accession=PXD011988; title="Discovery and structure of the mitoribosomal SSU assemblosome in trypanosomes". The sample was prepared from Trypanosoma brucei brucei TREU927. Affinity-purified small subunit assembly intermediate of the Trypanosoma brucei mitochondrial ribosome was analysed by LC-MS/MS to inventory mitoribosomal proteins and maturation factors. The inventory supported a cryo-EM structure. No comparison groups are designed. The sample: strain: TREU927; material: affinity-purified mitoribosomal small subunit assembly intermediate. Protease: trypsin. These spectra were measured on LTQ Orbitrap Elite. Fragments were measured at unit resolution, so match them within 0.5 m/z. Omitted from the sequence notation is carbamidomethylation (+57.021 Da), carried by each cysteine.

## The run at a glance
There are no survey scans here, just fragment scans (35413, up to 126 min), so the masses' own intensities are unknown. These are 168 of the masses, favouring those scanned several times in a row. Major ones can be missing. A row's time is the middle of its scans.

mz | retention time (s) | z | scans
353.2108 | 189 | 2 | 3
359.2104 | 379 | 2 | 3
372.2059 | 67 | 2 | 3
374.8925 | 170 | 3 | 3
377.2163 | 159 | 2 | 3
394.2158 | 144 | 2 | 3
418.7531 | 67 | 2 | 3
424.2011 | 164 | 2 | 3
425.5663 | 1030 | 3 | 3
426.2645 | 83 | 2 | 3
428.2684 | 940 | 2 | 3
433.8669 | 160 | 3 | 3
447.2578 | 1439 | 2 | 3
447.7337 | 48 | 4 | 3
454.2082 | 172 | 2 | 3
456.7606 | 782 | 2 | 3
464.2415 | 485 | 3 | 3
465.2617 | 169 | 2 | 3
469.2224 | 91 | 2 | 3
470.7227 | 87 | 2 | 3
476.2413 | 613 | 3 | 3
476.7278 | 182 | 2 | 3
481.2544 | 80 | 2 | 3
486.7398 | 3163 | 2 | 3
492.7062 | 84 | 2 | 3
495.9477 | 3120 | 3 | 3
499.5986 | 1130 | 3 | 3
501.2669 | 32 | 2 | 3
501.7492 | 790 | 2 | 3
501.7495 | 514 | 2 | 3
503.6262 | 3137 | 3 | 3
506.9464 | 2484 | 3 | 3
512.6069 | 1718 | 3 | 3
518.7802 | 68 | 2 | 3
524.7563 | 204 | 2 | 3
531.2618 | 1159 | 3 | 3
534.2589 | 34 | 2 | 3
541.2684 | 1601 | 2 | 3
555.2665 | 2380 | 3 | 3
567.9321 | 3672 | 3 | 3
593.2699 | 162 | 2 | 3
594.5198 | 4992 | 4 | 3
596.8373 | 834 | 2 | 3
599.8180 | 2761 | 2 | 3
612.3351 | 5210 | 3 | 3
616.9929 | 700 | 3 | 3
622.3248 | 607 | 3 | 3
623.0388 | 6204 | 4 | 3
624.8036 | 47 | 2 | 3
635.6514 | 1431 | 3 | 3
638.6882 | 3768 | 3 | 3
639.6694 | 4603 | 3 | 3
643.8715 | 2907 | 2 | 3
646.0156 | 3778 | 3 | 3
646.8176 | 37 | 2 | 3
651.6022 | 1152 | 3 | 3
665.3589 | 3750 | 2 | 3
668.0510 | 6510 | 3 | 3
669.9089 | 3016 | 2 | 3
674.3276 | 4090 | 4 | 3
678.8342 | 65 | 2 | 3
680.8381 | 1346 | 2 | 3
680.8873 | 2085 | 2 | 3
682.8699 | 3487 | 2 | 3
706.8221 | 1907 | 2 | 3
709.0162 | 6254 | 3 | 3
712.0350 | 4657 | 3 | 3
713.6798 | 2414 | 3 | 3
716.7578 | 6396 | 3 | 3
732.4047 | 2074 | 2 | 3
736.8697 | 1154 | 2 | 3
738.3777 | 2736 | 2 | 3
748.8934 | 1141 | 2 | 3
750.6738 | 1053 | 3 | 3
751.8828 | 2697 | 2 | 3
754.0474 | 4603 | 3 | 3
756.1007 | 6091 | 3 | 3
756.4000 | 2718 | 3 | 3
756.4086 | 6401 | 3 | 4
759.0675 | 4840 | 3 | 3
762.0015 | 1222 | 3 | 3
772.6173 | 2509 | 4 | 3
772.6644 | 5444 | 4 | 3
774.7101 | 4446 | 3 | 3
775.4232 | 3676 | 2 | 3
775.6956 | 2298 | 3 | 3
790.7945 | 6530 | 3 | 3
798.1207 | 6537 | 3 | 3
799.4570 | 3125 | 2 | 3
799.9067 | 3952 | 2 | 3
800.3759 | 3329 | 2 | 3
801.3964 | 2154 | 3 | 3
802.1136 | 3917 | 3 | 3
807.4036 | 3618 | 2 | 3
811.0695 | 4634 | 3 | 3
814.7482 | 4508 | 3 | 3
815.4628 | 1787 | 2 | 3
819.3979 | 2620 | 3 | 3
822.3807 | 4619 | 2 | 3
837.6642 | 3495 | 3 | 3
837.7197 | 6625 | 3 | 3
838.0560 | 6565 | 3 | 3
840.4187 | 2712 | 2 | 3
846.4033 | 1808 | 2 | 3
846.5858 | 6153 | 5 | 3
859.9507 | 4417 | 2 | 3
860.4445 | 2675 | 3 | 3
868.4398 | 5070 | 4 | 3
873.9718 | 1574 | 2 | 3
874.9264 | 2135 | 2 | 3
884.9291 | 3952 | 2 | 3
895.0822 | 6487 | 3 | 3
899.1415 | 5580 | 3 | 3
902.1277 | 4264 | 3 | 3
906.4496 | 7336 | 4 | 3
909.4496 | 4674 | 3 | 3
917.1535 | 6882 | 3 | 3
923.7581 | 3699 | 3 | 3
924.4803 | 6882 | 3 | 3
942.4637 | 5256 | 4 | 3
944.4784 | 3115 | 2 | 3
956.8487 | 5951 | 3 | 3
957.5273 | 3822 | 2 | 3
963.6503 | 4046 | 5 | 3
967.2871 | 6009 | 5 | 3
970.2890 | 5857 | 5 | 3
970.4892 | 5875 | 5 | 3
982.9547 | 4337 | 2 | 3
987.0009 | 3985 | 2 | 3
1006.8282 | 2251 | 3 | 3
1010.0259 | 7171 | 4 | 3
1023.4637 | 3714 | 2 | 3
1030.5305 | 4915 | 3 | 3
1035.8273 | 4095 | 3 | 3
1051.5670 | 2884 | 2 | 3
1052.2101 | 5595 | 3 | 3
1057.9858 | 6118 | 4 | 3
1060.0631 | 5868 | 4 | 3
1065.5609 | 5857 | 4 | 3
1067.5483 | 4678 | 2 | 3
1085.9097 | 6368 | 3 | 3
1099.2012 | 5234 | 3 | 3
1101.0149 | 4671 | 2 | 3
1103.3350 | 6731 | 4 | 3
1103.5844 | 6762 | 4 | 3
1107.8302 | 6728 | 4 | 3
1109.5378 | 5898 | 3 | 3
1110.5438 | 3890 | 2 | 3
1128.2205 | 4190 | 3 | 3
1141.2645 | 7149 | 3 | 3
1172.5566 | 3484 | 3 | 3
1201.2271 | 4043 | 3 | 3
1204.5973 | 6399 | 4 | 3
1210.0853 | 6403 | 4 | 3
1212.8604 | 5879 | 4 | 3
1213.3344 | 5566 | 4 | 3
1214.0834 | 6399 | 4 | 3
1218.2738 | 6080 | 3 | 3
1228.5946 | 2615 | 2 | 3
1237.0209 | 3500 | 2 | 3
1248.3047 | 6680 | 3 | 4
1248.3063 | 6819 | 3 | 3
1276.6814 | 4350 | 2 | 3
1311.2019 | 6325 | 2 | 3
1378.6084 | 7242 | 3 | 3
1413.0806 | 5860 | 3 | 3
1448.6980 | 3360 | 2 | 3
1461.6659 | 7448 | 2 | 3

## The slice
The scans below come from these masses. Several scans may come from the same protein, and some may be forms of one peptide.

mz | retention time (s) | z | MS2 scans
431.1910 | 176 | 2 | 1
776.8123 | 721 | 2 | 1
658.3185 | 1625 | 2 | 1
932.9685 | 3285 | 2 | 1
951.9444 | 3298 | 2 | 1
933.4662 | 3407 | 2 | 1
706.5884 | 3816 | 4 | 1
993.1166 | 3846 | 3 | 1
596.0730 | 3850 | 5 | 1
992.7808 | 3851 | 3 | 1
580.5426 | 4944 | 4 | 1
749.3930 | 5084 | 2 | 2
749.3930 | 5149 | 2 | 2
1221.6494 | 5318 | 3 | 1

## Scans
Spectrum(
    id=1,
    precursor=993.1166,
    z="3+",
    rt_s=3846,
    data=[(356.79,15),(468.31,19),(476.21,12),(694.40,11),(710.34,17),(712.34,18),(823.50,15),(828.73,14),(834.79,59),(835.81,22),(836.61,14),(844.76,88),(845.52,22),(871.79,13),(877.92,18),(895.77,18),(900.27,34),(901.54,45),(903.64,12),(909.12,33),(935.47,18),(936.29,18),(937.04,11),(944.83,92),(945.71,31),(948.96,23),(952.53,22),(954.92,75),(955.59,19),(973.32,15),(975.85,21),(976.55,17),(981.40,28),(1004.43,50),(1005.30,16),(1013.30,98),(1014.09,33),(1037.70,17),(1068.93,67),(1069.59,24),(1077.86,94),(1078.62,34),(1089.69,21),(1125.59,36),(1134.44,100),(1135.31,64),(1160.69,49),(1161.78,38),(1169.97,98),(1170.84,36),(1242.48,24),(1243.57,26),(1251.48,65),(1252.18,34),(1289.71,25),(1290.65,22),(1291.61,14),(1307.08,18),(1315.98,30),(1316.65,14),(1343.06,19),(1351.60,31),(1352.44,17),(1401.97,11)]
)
Matched peaks:
mz,ion
468.31,y3
712.34,y5
356.79,y5++
844.76,y13++
909.12,y14++
944.83,y15++
1013.30,y16++
1077.86,y17++
1134.44,y18++
1169.97,y19++
1251.48,y20++
834.79,y20+++
1315.98,y21++
1351.60,y22++
901.54,y22+++
476.21,b4
710.34,b6
823.50,b7
952.53,b8
1289.71,b11
1401.97,b23++
1160.69,b10 or y19-H2O++
1290.65,b11 M+1
Top hit: DCAEYALEHAEPLGFWFIDEDHRR isolated at M+1
Assignment confidence: high

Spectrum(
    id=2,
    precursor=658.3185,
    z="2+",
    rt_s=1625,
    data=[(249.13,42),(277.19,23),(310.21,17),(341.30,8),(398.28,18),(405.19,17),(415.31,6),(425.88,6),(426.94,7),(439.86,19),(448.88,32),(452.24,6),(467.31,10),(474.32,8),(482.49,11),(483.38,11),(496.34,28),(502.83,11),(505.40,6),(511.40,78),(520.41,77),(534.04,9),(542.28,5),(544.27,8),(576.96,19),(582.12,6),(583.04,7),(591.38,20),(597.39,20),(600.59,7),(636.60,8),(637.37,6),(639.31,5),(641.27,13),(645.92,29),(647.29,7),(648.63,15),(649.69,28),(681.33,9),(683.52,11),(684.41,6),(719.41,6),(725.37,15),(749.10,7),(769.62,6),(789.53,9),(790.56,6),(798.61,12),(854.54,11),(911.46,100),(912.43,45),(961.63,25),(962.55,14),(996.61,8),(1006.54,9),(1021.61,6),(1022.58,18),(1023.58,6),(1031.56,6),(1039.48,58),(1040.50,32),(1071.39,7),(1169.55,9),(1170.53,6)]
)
Matched peaks:
mz,ion
310.21,y2
496.34,y3
597.39,y4
725.37,y5
854.54,y6
911.46,y7
1039.48,y8
520.41,y8++
576.96,y9++
277.19,b2
405.19,b3
591.38,b5
719.41,b6
1006.54,b8
1169.55,b9
1021.61,y8-H2O
1022.58,y8-NH3
511.40,y8-H2O++
249.13,a2
912.43,y7 M+1
1023.58,y8-NH3 M+1
1040.50,y8 M+1
1170.53,b9 M+1
Top hit: YLQGEQTWYK
Assignment confidence: high

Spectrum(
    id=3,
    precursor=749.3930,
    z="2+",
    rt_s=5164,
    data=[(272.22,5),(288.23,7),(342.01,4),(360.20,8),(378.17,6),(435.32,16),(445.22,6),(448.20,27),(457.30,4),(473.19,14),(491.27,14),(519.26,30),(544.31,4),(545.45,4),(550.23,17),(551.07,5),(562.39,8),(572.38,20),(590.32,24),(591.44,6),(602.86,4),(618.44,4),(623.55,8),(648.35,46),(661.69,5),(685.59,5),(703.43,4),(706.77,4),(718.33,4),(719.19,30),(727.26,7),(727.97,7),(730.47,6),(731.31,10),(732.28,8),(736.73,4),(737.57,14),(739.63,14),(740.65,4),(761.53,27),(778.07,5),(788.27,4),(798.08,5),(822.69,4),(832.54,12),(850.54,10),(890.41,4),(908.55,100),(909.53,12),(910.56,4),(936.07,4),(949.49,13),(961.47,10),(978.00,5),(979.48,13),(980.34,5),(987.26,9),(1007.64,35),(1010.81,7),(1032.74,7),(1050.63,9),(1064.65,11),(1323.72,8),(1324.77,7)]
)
Matched peaks:
mz,ion
288.23,y2
448.20,y3
519.26,y4
648.35,y5
761.53,y6
908.55,y7
1007.64,y8
378.17,b3
491.27,b4
590.32,b5
737.57,b6
850.54,b7
979.48,b8
1050.63,b9
1323.72,b11
890.41,y7-H2O
360.20,b3-H2O
473.19,b4-H2O
572.38,b5-H2O
832.54,b7-H2O
961.47,b8-H2O
1032.74,b9-H2O
562.39,a5
591.44,b5 M+1
909.53,y7 M+1
980.34,b8 M+1
1324.77,b11 M+1
Top hit: ETFLVFLEACLR
Assignment confidence: high

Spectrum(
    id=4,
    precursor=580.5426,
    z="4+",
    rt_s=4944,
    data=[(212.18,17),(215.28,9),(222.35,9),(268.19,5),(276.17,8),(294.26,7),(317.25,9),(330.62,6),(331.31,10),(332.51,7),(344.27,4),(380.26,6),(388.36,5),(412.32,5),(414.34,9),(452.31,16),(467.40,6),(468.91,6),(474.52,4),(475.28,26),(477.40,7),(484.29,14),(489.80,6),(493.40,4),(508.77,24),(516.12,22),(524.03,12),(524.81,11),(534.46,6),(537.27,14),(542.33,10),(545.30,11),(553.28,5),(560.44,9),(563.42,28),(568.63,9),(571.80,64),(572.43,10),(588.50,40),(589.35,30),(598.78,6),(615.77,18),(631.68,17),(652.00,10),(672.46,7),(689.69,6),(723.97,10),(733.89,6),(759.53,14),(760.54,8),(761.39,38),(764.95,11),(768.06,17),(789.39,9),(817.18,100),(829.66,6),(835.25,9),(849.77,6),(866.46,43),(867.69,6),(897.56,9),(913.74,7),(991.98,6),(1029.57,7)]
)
Matched peaks: none made
Top hit: not identified

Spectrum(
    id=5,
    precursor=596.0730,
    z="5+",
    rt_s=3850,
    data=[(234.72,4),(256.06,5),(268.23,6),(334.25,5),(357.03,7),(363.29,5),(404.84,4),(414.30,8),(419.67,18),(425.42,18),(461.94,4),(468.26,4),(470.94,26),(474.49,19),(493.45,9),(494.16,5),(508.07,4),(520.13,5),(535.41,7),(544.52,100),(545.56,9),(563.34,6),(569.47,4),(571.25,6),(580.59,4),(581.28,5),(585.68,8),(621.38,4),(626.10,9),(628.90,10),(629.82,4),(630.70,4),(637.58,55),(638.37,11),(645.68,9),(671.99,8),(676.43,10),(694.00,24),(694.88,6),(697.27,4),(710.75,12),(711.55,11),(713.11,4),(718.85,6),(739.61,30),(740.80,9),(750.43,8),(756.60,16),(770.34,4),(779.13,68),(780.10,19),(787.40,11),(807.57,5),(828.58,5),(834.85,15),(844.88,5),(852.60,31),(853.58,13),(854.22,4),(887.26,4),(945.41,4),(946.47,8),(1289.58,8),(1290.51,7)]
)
Matched peaks:
mz,ion
468.26,y3
234.72,y3++
414.30,y6++
470.94,y7++
544.52,y8++
637.58,y9++
710.75,y10++
739.61,y11++
756.60,y18+++
834.85,y20+++
1289.58,b11
645.68,b11++
694.00,b12++
779.13,b14++
852.60,b15++
945.41,b16++
1290.51,b11 M+1
Top hit: DCAEYALEHAEPLGFWFIDEDHRR
Assignment confidence: high

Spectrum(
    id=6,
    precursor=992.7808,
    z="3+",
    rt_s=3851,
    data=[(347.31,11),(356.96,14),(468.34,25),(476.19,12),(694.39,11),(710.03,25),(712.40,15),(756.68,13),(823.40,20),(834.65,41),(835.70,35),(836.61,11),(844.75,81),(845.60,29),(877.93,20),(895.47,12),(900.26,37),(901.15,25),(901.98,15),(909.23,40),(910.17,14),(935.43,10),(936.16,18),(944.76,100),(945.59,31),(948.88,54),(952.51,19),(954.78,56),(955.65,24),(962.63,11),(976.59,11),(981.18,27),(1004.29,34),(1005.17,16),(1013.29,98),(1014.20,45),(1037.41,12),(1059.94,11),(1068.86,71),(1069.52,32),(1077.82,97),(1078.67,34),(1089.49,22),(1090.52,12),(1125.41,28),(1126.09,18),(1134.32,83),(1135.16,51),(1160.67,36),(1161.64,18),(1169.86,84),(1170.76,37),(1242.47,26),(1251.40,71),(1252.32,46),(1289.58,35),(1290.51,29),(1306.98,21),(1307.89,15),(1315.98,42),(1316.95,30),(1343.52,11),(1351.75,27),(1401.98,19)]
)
The same neutral mass as scan 5, at another charge and at about the same time. The peaks in common include scan 5's b11, y3, y18+++ and y20+++.
Matched peaks:
mz,ion
468.34,y3
712.40,y5
356.96,y5++
844.75,y13++
909.23,y14++
944.76,y15++
1013.29,y16++
1077.82,y17++
1134.32,y18++
756.68,y18+++
1169.86,y19++
1251.40,y20++
834.65,y20+++
1315.98,y21++
954.78,y23+++
476.19,b4
823.40,b7
952.51,b8
1089.49,b9
1289.58,b11
1401.98,b23++
1160.67,b10 or y19-H2O++
1090.52,b9 M+1
1290.51,b11 M+1
Top hit: DCAEYALEHAEPLGFWFIDEDHRR
Assignment confidence: high

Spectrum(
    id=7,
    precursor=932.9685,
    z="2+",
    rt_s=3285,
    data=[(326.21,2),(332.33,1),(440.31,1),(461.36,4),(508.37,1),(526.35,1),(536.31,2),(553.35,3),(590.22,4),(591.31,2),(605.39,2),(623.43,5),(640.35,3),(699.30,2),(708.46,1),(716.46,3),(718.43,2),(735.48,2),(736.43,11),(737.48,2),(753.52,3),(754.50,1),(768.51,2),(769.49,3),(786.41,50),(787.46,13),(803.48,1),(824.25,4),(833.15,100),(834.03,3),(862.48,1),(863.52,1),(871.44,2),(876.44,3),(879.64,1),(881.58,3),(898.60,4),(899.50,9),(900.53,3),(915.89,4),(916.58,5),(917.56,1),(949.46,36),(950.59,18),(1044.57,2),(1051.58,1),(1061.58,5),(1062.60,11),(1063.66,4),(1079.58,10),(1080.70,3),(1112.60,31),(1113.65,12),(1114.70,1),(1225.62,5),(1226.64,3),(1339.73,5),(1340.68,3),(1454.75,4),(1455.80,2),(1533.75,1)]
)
Matched peaks:
mz,ion
461.36,y4
590.22,y5
786.41,y7
949.46,y8
1112.60,y9
1225.62,y10
1339.73,y11
1454.75,y12
833.15,y14++
876.44,y15++
526.35,b5
640.35,b6
753.52,b7
916.58,b8
1079.58,b9
769.49,y7-NH3
508.37,b5-H2O
623.43,b6-NH3
735.48,b7-H2O
736.43,b7-NH3
898.60,b8-H2O
899.50,b8-NH3
1061.58,b9-H2O
1062.60,b9-NH3
591.31,y5 M+1
737.48,b7-NH3 M+1
754.50,b7 M+1
787.46,y7 M+1
900.53,b8-NH3 M+1
917.56,b8 M+1
950.59,y8 M+1
1063.66,b9-NH3 M+1
1080.70,b9 M+1
1113.65,y9 M+1
1226.64,y10 M+1
1340.68,y11 M+1
1455.80,y12 M+1
Top hit: LSPLDNLYYPVEENAK
Assignment confidence: high

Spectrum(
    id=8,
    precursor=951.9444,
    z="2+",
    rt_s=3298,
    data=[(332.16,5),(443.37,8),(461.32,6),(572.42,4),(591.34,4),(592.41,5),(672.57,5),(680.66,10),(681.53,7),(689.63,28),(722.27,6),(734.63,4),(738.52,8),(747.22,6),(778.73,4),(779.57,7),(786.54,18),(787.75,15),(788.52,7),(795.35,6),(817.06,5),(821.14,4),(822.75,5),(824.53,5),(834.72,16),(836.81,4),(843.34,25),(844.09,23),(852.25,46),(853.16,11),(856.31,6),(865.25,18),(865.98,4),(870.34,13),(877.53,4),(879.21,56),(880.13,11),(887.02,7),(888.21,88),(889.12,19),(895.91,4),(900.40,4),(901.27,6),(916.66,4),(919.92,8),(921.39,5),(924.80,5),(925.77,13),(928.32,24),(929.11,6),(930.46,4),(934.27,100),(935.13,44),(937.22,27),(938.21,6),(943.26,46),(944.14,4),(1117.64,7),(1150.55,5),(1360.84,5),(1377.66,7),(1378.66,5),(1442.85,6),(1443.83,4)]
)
Matched peaks: none made
Top hit: no peptide assigned

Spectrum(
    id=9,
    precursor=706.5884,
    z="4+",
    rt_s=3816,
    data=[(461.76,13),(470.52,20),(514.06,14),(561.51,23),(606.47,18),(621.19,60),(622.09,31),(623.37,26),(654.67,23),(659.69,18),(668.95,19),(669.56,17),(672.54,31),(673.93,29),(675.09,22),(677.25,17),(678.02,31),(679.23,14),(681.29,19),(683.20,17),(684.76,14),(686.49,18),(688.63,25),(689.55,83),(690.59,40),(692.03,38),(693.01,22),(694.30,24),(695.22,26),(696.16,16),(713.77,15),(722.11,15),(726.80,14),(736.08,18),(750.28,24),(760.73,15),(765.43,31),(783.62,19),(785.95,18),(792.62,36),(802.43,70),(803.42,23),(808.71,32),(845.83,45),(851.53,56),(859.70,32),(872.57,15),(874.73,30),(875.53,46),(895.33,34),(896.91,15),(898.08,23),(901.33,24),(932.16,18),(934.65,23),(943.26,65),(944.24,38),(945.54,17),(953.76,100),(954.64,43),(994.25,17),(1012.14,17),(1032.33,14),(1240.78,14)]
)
Matched peaks: none made
Top hit: unidentified

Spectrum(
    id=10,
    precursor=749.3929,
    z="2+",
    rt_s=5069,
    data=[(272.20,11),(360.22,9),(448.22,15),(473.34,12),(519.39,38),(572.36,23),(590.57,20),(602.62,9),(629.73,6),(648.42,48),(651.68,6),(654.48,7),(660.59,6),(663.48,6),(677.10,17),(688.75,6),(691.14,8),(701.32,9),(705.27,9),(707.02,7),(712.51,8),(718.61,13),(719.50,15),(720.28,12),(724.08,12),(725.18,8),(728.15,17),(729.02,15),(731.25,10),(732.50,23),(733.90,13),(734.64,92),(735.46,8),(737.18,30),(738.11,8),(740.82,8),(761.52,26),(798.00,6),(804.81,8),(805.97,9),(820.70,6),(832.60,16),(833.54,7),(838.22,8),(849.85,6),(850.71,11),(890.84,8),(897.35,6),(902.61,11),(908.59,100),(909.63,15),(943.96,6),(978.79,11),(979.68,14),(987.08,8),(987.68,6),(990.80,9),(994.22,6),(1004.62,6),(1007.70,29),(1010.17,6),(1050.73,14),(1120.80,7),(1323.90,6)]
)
The same precursor as scan 3, but 2 min earlier. Recurring here: scan 3's b9, b11, y3, y4, y5, y6, y7 and y8.
Matched peaks:
mz,ion
448.22,y3
519.39,y4
648.42,y5
761.52,y6
908.59,y7
1007.70,y8
1120.80,y9
590.57,b5
850.71,b7
979.68,b8
1050.73,b9
1323.90,b11
360.22,b3-H2O
473.34,b4-H2O
572.36,b5-H2O
719.50,b6-H2O
832.60,b7-H2O
833.54,b7-H2O M+1
909.63,y7 M+1
Top hit: ETFLVFLEACLR
Assignment confidence: high

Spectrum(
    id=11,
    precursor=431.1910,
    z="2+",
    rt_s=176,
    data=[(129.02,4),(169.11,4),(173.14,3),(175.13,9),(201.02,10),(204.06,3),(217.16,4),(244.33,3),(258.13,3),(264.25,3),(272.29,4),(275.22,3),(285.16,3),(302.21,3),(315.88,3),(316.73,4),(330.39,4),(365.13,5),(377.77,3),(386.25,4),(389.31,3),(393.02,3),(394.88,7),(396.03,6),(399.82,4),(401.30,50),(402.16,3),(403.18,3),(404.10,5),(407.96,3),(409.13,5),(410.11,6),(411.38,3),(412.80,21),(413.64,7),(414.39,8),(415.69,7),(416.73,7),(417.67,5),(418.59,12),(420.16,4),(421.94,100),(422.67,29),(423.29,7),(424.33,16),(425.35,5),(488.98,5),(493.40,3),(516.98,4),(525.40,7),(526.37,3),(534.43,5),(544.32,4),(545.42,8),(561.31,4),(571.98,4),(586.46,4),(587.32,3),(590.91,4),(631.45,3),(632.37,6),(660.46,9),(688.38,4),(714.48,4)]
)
Matched peaks: none made
Top hit: unassigned

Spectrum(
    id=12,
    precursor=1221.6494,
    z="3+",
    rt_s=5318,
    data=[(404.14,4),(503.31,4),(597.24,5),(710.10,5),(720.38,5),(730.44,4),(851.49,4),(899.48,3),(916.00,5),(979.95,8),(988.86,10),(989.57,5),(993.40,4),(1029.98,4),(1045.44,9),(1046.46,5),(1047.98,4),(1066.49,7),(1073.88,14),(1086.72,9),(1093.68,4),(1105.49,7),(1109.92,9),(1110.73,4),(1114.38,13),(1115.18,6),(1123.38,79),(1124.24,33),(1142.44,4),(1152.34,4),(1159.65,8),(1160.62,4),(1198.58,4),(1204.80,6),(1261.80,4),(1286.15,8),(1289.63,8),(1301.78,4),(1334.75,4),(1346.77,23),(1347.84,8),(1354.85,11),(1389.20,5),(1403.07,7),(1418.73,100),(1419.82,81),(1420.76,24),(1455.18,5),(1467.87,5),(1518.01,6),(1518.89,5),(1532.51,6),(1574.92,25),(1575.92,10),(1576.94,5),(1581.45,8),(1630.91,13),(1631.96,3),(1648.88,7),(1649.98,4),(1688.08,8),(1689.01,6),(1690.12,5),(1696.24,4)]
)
Matched peaks:
mz,ion
503.31,y4
730.44,y6
1093.68,y9
1418.73,y12
710.10,y12++
1518.01,y13
1688.08,y15
1086.72,b9
1346.77,b11
988.86,b18++
1073.88,b20++
1123.38,b21++
1286.15,b24++
989.57,y8-NH3
1204.80,y10-H2O
1114.38,b21-H2O++
1045.44,y20++ or b19++
1574.92,y14 or b13
1347.84,b11 M+1
1419.82,y12 M+1
1518.89,y13 M+1
1689.01,y15 M+1
Top hit: GIYRPLLCLPYPMAGSSVLGVPVESYLQVVEQK
Assignment confidence: fairly high

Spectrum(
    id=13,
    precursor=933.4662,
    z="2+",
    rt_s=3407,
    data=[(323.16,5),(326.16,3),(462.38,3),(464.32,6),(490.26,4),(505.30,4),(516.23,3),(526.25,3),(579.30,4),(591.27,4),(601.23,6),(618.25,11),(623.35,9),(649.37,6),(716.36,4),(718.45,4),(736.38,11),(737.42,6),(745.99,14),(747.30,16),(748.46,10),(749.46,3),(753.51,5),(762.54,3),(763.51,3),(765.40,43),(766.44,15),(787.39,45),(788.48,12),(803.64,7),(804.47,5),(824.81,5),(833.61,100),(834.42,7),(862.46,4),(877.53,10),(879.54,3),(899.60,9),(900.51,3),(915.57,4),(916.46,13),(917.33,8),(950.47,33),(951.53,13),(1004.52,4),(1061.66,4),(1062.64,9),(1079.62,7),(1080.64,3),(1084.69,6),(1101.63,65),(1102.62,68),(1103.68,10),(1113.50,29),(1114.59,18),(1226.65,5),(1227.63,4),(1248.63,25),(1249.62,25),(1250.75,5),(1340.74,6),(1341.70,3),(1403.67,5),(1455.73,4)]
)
Against scan 7, this peptide measures about 1.00 Da heavier. Shared peaks include that scan's b5, b7, b8, b9 and y14++.
Matched peaks:
mz,ion
462.38,y4
591.27,y5
787.39,y7
950.47,y8
1113.50,y9
1226.65,y10
1340.74,y11
1455.73,y12
833.61,y14++
526.25,b5
753.51,b7
916.46,b8
1079.62,b9
623.35,b6-NH3
736.38,b7-NH3
899.60,b8-NH3
1061.66,b9-H2O
1062.64,b9-NH3
737.42,b7-NH3 M+1
788.48,y7 M+1
900.51,b8-NH3 M+1
917.33,b8 M+1
951.53,y8 M+1
1080.64,b9 M+1
1114.59,y9 M+1
1227.63,y10 M+1
1341.70,y11 M+1
Top hit: LSPLDNLYYPVEEN(+0.98)AK
Assignment confidence: fairly high

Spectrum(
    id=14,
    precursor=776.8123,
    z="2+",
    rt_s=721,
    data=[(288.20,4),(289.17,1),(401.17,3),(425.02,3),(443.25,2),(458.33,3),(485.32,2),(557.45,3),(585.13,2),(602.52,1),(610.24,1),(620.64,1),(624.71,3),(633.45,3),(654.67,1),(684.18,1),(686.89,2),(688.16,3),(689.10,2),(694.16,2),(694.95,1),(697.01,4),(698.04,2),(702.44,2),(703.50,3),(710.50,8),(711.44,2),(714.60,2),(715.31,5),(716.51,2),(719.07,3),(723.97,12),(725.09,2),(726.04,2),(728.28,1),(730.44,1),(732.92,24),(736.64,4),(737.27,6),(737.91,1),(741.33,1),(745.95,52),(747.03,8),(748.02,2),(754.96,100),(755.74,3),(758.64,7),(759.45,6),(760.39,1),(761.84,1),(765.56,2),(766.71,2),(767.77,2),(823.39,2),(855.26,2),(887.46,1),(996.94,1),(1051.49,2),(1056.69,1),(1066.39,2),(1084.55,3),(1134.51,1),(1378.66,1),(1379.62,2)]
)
Matched peaks: none made
Top hit: no confident match

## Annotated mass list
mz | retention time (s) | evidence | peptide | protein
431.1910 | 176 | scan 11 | unknown | -
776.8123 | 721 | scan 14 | unknown | -
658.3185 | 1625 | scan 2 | YLQGEQTWYK | Uncharacterized protein (Q38F25)
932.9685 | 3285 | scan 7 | LSPLDNLYYPVEENAK | Uncharacterized protein (Q38F25)
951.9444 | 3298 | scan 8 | unknown | -
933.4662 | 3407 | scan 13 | LSPLDNLYYPVEEN(+0.98)AK | Uncharacterized protein (Q38F25)
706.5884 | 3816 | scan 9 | unknown | -
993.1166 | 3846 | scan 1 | DCAEYALEHAEPLGFWFIDEDHRR isolated at M+1 | Uncharacterized protein (Q38F25)
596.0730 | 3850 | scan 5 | DCAEYALEHAEPLGFWFIDEDHRR | Uncharacterized protein (Q38F25)
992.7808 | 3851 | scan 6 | DCAEYALEHAEPLGFWFIDEDHRR | Uncharacterized protein (Q38F25)
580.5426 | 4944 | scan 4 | unknown | -
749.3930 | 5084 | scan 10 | ETFLVFLEACLR | Uncharacterized protein (Q38F25)
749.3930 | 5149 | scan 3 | ETFLVFLEACLR | Uncharacterized protein (Q38F25)
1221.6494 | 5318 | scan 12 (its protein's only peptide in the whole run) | GIYRPLLCLPYPMAGSSVLGVPVESYLQVVEQK | Uncharacterized protein (Q38B50) (rests on one peptide)

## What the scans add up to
- Scans 1, 2, 3, 5, 6, 7, 10 and 13: 4 peptides of Uncharacterized protein (Tb09.160.3800, Q38F25). These scans cover residues 149-160 and 165-214 of its 274 residues.